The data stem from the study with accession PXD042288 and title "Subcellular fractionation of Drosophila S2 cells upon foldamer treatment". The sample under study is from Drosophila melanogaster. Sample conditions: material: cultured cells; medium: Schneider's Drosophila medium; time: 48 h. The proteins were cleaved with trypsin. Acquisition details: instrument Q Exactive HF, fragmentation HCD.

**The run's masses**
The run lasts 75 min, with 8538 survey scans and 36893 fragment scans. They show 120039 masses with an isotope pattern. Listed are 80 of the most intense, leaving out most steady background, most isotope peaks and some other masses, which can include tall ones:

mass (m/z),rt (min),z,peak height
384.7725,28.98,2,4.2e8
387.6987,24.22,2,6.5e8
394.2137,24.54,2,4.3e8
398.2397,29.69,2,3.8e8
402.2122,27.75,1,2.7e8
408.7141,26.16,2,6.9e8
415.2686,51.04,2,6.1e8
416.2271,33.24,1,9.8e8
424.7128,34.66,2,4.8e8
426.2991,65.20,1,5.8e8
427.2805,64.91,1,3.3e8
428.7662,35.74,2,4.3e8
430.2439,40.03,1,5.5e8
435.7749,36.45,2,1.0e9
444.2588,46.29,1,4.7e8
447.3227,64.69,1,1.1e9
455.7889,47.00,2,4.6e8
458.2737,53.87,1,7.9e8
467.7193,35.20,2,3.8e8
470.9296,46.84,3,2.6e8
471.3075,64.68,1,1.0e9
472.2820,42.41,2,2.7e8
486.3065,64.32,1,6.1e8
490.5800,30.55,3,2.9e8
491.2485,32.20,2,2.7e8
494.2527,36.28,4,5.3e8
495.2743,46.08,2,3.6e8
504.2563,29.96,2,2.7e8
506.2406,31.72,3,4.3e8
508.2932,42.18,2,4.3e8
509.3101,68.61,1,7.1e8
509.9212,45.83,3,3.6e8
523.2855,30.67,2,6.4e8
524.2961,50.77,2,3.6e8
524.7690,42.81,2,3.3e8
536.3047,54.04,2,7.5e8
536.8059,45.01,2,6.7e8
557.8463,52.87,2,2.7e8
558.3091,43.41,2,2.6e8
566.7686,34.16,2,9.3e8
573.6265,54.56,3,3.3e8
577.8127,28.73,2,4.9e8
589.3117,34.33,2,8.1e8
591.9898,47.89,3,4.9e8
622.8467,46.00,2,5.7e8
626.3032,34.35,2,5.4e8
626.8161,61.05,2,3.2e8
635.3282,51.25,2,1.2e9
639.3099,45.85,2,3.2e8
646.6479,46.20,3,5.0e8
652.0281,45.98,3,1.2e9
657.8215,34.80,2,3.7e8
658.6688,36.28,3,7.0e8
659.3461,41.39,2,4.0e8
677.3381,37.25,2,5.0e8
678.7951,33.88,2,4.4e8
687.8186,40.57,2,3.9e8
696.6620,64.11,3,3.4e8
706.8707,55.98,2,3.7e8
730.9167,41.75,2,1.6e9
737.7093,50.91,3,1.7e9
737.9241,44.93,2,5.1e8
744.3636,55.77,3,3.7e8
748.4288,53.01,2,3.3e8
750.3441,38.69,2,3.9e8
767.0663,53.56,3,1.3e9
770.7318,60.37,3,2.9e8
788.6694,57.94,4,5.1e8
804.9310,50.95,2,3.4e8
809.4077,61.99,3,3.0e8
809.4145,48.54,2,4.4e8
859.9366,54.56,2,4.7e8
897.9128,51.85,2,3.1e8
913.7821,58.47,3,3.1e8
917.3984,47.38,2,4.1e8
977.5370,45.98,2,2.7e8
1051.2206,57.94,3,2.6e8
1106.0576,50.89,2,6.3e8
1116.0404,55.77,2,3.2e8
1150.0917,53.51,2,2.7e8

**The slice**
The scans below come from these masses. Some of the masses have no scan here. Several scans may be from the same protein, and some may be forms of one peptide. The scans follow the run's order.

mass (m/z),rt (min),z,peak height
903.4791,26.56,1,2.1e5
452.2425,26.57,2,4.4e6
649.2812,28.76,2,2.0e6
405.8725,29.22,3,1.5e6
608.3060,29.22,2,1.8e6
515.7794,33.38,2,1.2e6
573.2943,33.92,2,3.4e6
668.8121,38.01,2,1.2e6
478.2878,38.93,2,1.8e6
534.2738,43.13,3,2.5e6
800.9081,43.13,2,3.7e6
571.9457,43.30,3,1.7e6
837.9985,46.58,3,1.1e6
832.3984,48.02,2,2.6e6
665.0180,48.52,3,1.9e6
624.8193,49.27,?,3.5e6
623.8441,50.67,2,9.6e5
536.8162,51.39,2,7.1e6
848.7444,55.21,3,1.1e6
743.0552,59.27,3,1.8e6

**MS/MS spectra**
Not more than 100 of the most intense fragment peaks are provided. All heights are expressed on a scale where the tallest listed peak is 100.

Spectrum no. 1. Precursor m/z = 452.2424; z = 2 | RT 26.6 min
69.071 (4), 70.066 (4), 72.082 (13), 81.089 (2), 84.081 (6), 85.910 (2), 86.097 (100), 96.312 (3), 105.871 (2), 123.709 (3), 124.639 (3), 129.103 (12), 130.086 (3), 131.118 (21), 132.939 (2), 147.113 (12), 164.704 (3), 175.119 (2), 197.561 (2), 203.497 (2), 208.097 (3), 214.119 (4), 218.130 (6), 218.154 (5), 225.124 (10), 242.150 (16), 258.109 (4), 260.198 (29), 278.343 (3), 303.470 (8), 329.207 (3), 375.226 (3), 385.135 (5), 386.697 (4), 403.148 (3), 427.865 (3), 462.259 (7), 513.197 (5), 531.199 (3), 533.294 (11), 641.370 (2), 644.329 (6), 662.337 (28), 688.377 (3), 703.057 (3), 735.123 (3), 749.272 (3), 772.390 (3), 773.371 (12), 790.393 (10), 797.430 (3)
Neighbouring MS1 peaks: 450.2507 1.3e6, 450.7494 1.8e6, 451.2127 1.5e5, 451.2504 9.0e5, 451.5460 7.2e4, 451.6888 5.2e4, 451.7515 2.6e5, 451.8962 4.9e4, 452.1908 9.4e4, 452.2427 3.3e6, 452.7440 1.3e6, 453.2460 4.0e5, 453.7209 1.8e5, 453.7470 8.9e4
Ranking: {"IQEASDLK": "secure, 99%"}
Assignments: Imm-K-17 84.081; Imm-L/I 86.097; y1-18 129.103; y1-17 130.086; y1 147.113; b2-17 225.124; b2 242.150; int(QE) 258.109; y2 260.198; y3 375.226; y7-18(2+) 386.697; int(EASD) 403.148; y4 462.259; y5 533.294; y6-18 644.329; y6 662.337; y7-18 772.390; y7-17 773.371; y7 790.393

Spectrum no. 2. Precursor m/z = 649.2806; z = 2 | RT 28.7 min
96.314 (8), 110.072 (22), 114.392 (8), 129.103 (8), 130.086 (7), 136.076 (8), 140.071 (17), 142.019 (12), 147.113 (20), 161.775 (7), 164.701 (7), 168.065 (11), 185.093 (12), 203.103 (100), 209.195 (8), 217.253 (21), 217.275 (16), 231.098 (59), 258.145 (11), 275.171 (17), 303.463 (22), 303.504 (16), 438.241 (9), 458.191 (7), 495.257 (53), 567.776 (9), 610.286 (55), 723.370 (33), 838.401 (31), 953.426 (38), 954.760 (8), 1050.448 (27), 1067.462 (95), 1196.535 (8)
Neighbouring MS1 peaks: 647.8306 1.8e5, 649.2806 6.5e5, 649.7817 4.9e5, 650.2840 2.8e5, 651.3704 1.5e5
Ranking: {"TENDDIDGYQK": "secure, 99%"}
Assignments: y1-18 129.103; y1-17 130.086; Imm-Y 136.076; y1 147.113; a2 203.103; b2 231.098; y2-17 258.145; y2 275.171; y3 438.241; int(NDDI) 458.191; y4 495.257; y5 610.286; y6 723.370; y7 838.401; y8 953.426; y9-17 1050.448; y9 1067.462

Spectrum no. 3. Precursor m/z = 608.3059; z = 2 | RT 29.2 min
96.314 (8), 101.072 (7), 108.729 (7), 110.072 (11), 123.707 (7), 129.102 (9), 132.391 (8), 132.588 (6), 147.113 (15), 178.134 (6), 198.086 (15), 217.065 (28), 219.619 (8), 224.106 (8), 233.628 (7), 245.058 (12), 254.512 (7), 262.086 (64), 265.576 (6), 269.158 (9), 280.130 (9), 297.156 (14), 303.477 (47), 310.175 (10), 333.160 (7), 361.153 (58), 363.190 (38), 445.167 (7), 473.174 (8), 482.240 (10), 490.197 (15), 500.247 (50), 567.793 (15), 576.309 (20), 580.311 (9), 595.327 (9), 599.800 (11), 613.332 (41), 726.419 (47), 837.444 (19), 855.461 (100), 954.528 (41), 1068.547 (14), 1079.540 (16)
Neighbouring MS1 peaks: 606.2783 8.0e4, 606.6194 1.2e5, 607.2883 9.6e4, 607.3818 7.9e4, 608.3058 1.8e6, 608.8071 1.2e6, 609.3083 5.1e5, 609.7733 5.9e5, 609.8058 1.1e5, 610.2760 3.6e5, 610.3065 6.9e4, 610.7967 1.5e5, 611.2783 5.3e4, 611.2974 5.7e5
Ranking: {"M(ox)NVEILHSEK": "secure, 99%"}
Assignments: Imm-H 110.072; y1-18 129.102; y1 147.113; b2-64 198.086; b2-17 245.058; b2 262.086; b3-64 297.156; a3 333.160; b3 361.153; y3 363.190; b4-17 473.174; y4-18 482.240; b4 490.197; y4 500.247; parent-64(2+) 576.309; y5-18 595.327; parent-17(2+) 599.800; y5 613.332; y6 726.419; y7-18 837.444; y7 855.461; y8 954.528

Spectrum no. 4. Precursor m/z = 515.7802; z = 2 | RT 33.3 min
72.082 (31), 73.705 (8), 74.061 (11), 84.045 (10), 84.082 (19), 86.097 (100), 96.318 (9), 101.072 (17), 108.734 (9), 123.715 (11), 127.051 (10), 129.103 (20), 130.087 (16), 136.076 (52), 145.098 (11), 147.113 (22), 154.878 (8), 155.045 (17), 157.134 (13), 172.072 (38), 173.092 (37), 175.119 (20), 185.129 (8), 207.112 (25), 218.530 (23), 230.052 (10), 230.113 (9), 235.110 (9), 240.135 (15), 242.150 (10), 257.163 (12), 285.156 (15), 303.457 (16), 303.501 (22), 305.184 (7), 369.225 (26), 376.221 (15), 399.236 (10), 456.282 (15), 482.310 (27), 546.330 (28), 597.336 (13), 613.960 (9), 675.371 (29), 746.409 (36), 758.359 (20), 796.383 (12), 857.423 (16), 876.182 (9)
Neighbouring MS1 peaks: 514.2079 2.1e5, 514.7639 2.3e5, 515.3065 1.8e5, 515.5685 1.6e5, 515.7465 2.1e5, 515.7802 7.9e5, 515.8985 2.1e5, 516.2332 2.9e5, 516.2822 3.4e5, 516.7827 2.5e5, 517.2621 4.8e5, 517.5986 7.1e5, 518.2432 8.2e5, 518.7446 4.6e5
Ranking: {"GNIAEAVAASK": "secure, 99%"}
Assignments: Imm-V 72.082; Imm-E-18 84.045; Imm-K-17 84.082; Imm-L/I 86.097; y1-18 129.103; y1-17 130.087; y1 147.113; b2-17 155.045; b2 172.072; int(AAS) 230.113; int(AVA) 242.150; a3 257.163; b3 285.156; y3 305.184; y4 376.221; y6 546.330; y7 675.371; y8 746.409

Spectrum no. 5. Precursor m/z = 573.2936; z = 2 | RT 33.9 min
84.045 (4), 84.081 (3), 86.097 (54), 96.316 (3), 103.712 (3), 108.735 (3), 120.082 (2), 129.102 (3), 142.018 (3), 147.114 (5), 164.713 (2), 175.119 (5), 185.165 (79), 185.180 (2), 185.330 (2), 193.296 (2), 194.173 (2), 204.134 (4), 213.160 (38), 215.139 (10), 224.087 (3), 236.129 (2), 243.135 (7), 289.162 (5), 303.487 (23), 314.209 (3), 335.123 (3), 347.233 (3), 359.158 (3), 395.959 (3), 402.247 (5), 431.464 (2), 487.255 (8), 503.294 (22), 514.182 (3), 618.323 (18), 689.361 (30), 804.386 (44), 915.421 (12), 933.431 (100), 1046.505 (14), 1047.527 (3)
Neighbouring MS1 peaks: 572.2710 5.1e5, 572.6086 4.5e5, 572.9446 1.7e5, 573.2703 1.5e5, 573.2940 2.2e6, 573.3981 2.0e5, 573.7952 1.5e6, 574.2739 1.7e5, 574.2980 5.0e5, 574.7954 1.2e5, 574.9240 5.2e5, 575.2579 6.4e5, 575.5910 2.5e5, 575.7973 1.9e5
Ranking: {"VLEDADTLNR": "secure, 99%"}
Assignments: Imm-E-18 84.045; Imm-L/I 86.097; y1 175.119; a2 185.165; b2 213.160; int(TL) 215.139; int(LE) 243.135; y2 289.162; a3 314.209; y3 402.247; y4 503.294; y5 618.323; y6 689.361; y7 804.386; y8-18 915.421; y8 933.431; y9 1046.505

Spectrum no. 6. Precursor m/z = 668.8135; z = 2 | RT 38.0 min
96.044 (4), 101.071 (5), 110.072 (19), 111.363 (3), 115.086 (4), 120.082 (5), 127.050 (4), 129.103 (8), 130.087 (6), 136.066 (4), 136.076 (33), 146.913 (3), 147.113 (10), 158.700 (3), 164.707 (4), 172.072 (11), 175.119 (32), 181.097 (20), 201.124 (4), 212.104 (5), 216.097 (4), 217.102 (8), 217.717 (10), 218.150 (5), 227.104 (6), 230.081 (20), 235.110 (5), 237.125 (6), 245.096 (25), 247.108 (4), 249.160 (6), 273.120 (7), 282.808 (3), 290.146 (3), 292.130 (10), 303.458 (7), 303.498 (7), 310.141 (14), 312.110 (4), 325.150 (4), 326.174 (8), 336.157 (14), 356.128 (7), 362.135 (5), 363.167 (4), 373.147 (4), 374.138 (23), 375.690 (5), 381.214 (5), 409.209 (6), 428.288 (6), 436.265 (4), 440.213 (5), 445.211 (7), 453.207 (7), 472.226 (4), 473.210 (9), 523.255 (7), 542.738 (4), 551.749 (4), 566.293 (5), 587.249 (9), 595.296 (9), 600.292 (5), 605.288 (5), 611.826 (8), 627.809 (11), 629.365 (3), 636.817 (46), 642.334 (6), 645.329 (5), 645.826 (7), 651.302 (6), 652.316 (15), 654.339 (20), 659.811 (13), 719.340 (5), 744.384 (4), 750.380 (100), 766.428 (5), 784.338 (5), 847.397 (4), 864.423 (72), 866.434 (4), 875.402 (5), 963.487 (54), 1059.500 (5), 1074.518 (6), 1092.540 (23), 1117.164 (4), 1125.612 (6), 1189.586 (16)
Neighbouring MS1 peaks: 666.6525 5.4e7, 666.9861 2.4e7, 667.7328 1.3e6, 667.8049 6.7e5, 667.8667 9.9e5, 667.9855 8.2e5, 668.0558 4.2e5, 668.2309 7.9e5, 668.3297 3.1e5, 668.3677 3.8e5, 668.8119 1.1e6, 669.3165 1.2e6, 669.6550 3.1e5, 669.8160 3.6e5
Ranking: {"M(ox)PEVNPSLYDR": "secure, 99%"}
Assignments: Imm-Y 136.076; y1 175.119; b2-64 181.097; int(SL) 201.124; int(NP) 212.104; a2 217.102; int(PE) 227.104; b2 245.096; y2-17 273.120; y2 290.146; b3-64 310.141; int(PEV) 326.174; b3-18 356.128; b3 374.138; y6(2+) 375.690; b4-64 409.209; int(PEVN) 440.213; a4 445.211; y3 453.207; b4 473.210; b5-64 523.255; y4 566.293; b5 587.249; y10(2+) 595.296; parent-64(2+) 636.817; parent-18(2+) 659.811; y6 750.380; y7-17 847.397; y7 864.423; y8 963.487; y9-18 1074.518; y9 1092.540; y10 1189.586

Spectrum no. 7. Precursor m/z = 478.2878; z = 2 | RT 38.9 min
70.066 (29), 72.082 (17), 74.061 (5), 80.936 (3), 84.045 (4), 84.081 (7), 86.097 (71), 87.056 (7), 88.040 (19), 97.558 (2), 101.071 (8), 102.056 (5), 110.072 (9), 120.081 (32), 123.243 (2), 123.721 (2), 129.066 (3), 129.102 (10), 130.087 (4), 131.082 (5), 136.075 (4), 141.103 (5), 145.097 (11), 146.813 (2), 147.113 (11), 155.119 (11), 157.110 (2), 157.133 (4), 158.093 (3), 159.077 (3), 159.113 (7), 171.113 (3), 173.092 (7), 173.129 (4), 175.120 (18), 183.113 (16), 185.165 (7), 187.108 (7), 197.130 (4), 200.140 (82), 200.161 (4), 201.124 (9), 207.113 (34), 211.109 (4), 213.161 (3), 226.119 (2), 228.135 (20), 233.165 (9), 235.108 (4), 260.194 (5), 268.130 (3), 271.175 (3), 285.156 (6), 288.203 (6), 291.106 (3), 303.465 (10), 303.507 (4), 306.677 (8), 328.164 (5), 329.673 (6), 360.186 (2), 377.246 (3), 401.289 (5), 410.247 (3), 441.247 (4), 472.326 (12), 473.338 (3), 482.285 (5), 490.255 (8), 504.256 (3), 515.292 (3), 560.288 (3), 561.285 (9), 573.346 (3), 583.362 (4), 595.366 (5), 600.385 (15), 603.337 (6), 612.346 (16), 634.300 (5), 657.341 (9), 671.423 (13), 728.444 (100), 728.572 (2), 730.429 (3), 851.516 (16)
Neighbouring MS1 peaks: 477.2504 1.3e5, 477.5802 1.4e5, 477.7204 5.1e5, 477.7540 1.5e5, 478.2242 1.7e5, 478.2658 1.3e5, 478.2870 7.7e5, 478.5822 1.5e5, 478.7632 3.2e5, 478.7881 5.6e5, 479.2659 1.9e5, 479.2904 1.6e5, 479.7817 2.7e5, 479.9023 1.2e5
Ranking: {"NLGAQALIR": "secure, 99%"}
Assignments: Imm-Q-17 84.045; Imm-L/I 86.097; a1 87.056; Imm-Q 101.071; int(GA) 129.066; y1-18 157.110; y1-17 158.093; int(LG) 171.113; y1 175.120; a2 200.140; b2-17 211.109; b2 228.135; b3-17 268.130; y2-17 271.175; b3 285.156; y2 288.203; int(GAQA) 328.164; y3 401.289; y4 472.326; y5-17 583.362; y5 600.385; y6 671.423; y7 728.444

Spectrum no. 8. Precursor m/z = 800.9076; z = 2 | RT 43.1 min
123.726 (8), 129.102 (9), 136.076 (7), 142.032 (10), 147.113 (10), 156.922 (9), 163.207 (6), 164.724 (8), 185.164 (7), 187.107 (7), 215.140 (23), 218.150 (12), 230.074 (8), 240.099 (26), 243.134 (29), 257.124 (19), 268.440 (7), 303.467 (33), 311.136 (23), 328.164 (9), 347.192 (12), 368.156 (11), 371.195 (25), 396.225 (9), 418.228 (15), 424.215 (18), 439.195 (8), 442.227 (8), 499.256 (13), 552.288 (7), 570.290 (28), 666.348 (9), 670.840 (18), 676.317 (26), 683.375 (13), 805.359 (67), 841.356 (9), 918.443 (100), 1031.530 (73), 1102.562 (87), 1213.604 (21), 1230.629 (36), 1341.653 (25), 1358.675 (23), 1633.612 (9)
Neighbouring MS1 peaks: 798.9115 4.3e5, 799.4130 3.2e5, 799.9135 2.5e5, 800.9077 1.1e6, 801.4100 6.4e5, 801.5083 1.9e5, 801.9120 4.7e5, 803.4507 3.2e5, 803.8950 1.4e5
Ranking: {"LEQQALLEEEAEAK": "secure, 99%"}
Assignments: y1-18 129.102; y1 147.113; a2 215.140; y2 218.150; b2 243.134; int(QQ) 257.124; int(QQA) 328.164; y3 347.192; b3 371.195; y4 418.228; b4 499.256; b5 570.290; b6-17 666.348; y12-18(2+) 670.840; y6 676.317; b6 683.375; y7 805.359; y8 918.443; y9 1031.530; y10 1102.562; y11-17 1213.604; y11 1230.629; y12-17 1341.653; y12 1358.675

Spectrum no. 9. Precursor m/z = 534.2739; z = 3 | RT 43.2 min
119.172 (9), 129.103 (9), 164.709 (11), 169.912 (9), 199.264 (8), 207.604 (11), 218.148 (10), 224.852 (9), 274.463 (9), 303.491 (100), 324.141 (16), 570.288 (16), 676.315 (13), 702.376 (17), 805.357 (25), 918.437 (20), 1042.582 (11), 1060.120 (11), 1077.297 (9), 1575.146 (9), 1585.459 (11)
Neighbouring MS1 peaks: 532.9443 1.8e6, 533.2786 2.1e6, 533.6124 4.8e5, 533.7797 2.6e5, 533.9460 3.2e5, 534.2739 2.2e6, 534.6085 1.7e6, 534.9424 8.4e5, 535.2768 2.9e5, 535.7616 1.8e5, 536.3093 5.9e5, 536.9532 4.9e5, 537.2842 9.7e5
Same neutral mass as scan 8, at another charge and at about the same time. Recurring here: that scan's b5, y2, y6, y7 and y8.
Ranking: {"LEQQALLEEEAEAK": "probable, 90%"}
Assignments: y1-18 129.103; y2 218.148; b5 570.288; y6 676.315; y7 805.357; y8 918.437

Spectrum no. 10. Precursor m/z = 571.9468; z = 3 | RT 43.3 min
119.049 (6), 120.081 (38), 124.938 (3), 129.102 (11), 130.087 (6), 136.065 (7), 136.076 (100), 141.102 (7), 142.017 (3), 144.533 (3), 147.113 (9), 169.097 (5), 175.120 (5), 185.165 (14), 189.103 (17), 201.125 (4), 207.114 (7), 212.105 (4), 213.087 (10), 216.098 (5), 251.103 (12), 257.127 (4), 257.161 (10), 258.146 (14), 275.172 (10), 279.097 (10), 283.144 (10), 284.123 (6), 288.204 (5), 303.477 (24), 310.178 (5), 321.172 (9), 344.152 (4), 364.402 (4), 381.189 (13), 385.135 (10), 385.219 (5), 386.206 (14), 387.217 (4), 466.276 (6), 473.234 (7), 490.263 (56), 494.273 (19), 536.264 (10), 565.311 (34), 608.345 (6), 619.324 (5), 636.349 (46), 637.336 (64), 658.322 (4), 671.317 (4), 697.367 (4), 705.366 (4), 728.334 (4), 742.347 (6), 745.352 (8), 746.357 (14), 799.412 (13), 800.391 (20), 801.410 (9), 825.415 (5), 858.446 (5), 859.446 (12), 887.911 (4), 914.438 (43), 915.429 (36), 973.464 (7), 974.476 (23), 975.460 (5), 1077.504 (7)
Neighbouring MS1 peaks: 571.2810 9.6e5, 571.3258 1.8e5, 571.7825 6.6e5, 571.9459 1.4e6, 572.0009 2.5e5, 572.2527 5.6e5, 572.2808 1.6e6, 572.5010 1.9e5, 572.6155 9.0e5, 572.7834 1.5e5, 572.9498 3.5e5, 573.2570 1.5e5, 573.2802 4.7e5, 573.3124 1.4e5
Ranking: {"ATAHLAAYDYFSQQK": "secure, 99%"}
Assignments: Imm-F 120.081; y1-18 129.102; y1-17 130.087; Imm-Y 136.076; y1 147.113; int(SQ) 216.098; int(YD-28) 251.103; int(QQ) 257.127; y2-18 257.161; y2-17 258.146; y2 275.172; int(YD) 279.097; b4 381.189; y3-18 385.219; y3-17 386.206; a5 466.276; y4-17 473.234; y4 490.263; b5 494.273; b6 565.311; y5-18 619.324; b7 636.349; y5 637.336; y11-18(2+) 658.322; b8 799.412; y6 800.391; b9 914.438; y7 915.429; b10 1077.504

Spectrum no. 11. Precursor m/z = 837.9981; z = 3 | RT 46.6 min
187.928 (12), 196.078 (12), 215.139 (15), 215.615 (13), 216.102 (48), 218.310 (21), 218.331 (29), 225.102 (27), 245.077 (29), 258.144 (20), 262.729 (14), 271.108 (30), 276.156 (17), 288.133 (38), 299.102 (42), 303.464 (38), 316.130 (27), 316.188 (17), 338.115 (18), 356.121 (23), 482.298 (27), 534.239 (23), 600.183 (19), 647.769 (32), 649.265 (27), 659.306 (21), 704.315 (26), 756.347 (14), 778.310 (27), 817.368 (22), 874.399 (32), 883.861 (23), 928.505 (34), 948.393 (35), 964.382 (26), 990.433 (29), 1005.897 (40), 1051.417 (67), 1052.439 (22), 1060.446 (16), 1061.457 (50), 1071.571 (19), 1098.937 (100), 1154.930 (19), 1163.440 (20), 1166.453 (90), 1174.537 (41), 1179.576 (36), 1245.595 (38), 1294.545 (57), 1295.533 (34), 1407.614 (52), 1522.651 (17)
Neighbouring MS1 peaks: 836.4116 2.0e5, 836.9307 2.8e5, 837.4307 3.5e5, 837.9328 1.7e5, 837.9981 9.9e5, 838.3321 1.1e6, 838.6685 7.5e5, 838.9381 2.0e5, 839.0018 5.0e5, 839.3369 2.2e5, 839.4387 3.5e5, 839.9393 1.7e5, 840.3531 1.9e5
Ranking: {"WEGEDEDEDIKDSWEDEEEK": "secure, 99%"}
Assignments: int(ED) 245.077; y2-18 258.144; y2 276.156; a2 288.133; b2 316.130; y4 534.239; y10(2+) 647.769; y5 649.265; y11(2+) 704.315; y6 778.310; y14(2+) 883.861; y15(2+) 948.393; y7 964.382; y16(2+) 1005.897; y8 1051.417; y18(2+) 1098.937; y19-17(2+) 1154.930; y19(2+) 1163.440; y9 1166.453; y10 1294.545; y11 1407.614; y12 1522.651

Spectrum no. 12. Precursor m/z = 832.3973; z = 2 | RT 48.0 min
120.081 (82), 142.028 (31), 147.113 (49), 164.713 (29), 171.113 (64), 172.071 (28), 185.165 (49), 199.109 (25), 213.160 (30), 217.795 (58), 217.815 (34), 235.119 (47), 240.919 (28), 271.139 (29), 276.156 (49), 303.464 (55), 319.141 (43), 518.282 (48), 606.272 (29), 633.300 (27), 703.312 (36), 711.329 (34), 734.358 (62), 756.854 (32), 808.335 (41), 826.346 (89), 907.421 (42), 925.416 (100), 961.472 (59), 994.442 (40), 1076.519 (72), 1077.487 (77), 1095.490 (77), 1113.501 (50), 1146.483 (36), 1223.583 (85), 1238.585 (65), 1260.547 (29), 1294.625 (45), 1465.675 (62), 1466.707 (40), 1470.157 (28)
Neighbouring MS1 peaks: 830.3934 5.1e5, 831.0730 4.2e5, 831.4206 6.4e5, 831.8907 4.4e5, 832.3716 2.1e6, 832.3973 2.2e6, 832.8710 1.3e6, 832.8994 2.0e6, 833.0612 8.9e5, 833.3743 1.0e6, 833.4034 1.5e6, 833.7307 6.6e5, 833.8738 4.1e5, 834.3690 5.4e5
Ranking: {"PTGNAFDQVTDLEEK": "secure, 99%"}
Assignments: Imm-F 120.081; y1 147.113; a2 171.113; b2 199.109; y2 276.156; y4 518.282; y5 633.300; b7 703.312; y6 734.358; y8 961.472; y9 1076.519; b11 1146.483; y10 1223.583; y11 1294.625; y13 1465.675

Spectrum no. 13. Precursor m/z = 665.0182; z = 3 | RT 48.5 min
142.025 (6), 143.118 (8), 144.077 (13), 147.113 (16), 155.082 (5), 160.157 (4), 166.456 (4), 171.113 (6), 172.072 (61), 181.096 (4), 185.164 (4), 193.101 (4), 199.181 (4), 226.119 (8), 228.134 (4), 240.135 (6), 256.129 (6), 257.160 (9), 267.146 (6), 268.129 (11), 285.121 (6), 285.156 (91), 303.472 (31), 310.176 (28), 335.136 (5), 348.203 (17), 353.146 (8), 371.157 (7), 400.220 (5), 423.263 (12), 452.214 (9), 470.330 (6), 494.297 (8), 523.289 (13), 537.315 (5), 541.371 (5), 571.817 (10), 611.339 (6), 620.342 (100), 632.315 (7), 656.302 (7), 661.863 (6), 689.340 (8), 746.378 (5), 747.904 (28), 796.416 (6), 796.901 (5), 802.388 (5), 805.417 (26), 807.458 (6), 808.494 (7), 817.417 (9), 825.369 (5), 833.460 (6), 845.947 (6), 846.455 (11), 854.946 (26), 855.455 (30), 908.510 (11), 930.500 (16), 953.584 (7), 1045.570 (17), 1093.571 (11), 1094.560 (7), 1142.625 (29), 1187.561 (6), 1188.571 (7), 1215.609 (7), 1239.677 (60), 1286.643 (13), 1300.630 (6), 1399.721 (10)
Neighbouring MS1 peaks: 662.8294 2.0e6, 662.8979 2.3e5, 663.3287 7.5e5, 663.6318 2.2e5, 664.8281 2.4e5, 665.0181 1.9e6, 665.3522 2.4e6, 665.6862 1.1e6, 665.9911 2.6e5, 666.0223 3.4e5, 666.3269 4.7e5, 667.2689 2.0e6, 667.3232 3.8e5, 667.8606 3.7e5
Ranking: {"NGIVDGPTPPHTELAALYK": "secure, 99%"}
Assignments: int(GI-28) 143.118; a2 144.077; y1 147.113; int(GP) 155.082; int(GI) 171.113; b2 172.072; int(GPT) 256.129; a3 257.160; b3-18 267.146; b3-17 268.129; b3 285.156; y2 310.176; int(DGPT) 371.157; y3 423.263; y4 494.297; y9(2+) 523.289; y10(2+) 571.817; y11-18(2+) 611.339; y11(2+) 620.342; y12-18(2+) 661.863; y14(2+) 747.904; y15-18(2+) 796.416; y15-17(2+) 796.901; y15(2+) 805.417; y7 807.458; y16-18(2+) 845.947; y16-18(2+) isotope 846.455; y16(2+) 854.946; y16(2+) isotope 855.455; y8 908.510; y9 1045.570; y10 1142.625; y11 1239.677

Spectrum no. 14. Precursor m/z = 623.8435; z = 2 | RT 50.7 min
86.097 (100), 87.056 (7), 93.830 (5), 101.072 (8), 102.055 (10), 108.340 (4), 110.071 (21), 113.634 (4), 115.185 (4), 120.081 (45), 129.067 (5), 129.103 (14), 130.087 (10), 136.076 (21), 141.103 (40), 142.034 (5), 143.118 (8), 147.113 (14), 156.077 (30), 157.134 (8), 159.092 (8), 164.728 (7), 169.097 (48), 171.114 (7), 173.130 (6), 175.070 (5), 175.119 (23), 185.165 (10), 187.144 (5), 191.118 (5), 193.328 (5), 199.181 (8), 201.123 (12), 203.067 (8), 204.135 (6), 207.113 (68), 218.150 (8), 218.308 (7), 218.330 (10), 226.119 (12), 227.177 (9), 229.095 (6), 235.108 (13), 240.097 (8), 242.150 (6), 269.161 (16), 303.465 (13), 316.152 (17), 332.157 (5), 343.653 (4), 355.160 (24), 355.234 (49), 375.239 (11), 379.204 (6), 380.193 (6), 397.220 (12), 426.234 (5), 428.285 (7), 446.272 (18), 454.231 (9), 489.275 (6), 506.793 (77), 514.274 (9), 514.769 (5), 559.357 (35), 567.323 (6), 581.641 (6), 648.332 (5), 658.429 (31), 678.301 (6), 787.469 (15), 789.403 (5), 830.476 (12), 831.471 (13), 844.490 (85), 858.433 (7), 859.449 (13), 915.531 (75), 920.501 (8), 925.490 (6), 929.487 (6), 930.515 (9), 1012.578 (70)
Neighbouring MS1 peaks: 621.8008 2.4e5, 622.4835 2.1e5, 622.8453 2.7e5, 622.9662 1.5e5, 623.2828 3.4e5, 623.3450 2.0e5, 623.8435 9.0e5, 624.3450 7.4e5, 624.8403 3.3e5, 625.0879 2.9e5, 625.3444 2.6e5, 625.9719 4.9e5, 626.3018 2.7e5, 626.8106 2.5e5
Ranking: {"SFPAGEVLATVR": "secure, 99%"}
Assignments: Imm-L/I 86.097; int(AG-28) 101.072; Imm-E 102.055; Imm-F 120.081; int(AG) 129.067; int(PA-28) 141.103; int(PA) 169.097; int(TV-28) 173.130; y1 175.119; int(TV) 201.123; a2 207.113; int(PAG) 226.119; b2 235.108; b3 332.157; int(PAGE) 355.160; y3 375.239; y4 446.272; int(PAGEV) 454.231; y10(2+) 506.793; y5 559.357; y6 658.429; y7 787.469; y8 844.490; y9 915.531; y10 1012.578

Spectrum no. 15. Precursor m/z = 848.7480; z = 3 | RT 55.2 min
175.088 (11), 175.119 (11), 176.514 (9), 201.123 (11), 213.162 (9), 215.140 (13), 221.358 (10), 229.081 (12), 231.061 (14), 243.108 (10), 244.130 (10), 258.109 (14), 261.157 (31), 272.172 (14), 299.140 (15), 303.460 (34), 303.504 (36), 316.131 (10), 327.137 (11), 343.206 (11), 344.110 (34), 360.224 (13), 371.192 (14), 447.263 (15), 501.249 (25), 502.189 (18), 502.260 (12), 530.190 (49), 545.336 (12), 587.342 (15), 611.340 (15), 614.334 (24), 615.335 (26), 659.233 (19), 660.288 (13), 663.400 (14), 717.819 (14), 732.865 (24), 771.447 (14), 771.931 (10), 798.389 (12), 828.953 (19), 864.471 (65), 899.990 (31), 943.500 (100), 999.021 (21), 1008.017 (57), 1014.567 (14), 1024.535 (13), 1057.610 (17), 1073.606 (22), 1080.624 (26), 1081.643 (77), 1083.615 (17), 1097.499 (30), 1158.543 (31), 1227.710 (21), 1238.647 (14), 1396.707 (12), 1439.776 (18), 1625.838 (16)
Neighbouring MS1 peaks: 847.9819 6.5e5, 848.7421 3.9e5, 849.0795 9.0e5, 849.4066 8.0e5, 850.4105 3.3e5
Ranking: {"(ac)-ADDWESAADSEVVIRPTAAASVNK": "secure, 99%"}
Assignments: b2 229.081; y2-17 244.130; int(AAD) 258.109; y2 261.157; b3 344.110; y3 360.224; b4 530.190; b5 659.233; y13(2+) 663.400; y16(2+) 828.953; y17(2+) 864.471; y18(2+) 899.990; y19(2+) 943.500; y20-18(2+) 999.021; y20(2+) 1008.017; y10 1014.567

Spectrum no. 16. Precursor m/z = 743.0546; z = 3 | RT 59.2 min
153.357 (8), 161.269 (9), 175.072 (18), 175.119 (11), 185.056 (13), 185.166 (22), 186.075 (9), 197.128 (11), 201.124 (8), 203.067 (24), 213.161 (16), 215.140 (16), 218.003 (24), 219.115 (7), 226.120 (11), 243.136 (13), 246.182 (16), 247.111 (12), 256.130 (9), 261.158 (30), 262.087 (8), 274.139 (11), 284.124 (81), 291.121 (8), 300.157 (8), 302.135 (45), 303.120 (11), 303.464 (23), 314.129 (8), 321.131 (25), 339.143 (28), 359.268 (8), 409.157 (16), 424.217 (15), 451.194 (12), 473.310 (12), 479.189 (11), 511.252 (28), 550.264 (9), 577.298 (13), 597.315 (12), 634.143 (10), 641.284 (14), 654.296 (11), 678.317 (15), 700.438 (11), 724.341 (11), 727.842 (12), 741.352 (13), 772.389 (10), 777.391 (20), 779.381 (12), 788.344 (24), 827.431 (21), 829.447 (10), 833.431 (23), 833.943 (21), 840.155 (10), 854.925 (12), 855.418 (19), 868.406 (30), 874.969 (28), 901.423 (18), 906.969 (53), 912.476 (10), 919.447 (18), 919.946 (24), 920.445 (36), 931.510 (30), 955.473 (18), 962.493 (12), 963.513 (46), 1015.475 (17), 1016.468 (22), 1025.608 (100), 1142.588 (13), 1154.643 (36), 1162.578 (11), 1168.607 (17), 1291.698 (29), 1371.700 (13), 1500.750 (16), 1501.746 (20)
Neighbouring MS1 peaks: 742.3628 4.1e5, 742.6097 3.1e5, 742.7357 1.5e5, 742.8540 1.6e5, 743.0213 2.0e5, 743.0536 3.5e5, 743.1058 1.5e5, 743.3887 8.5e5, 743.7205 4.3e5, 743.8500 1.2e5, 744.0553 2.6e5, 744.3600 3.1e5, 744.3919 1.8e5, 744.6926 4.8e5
Ranking: {"DSVLFNM(ox)LHEPEVVQNLVK": "secure, 99%"}
Assignments: a2 175.072; b2-18 185.056; b2 203.067; y2 246.182; a3 274.139; b3-18 284.124; b3 302.135; y3 359.268; int(FNM(ox)) 409.157; y4 473.310; y6 700.438; y14(2+) 833.431; y15-64(2+) 874.969; y15(2+) 906.969; y16-64(2+) 931.510; y16(2+) 963.513; y9 1025.608; y10 1154.643; y11 1291.698
Probable second peptide in the scan: NSHPIEVPVGHPSEIDEIFDEISYNK (4+, m/z 742.11): y2 261.158; b3 339.143; y3 424.217; y4 511.252; b6 678.317; b7 777.391; y7 868.406; y8 1015.475

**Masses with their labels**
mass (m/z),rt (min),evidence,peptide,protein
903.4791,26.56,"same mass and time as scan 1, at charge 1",IQEASDLK,eIF3j
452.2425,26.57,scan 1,IQEASDLK,eIF3j
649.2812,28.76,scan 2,TENDDIDGYQK,eIF3j
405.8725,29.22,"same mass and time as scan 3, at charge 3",M(ox)NVEILHSEK,eIF3j
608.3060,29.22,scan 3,M(ox)NVEILHSEK,eIF3j
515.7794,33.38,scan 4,GNIAEAVAASK,UBX domain-containing protein 4 (Q9Y114)
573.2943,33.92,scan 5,VLEDADTLNR,GH08043p (Q9VHX2)
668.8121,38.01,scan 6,M(ox)PEVNPSLYDR,Sugar phosphate phosphatase (Q86NX6)
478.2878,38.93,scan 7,NLGAQALIR,GH08043p (Q9VHX2)
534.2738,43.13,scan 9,LEQQALLEEEAEAK,eIF3j
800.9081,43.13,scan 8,LEQQALLEEEAEAK,eIF3j
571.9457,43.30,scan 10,ATAHLAAYDYFSQQK,Sugar phosphate phosphatase (Q86NX6)
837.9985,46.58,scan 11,WEGEDEDEDIKDSWEDEEEK,eIF3j
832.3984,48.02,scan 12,PTGNAFDQVTDLEEK,Sugar phosphate phosphatase (Q86NX6)
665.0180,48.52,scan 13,NGIVDGPTPPHTELAALYK,Sugar phosphate phosphatase (Q86NX6)
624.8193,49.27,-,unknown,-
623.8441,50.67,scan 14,SFPAGEVLATVR,UBX domain-containing protein 4 (Q9Y114)
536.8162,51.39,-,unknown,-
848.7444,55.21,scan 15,(ac)-ADDWESAADSEVVIRPTAAASVNK,eIF3j
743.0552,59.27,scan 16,DSVLFNM(ox)LHEPEVVQNLVK,GH08043p (Q9VHX2)

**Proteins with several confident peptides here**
- Scans 1, 2, 3, 8, 9, 11 and 15: 6 peptides of Eukaryotic translation initiation factor 3 subunit J (eIF3j, Q7K550). These scans cover residues 2-45, 70-83, 103-110, 181-190 and 213-223 of its 236 residues.
- Scans 4 and 14: 2 peptides of UBX domain-containing protein 4 (anon-WO0172774.24, Q9Y114). These scans cover residues 6-16 and 416-427 of its 656 residues.
- Scans 5, 7 and 16: 3 peptides of GH08043p (Dmel\CG3223, Q9VHX2). These scans cover residues 55-64 and 131-158 of its 415 residues.
- Scans 6, 10, 12 and 13: 4 peptides of Sugar phosphate phosphatase (CG11474, Q86NX6). These scans cover residues 14-32, 143-157, 210-224 and 344-354 of its 439 residues.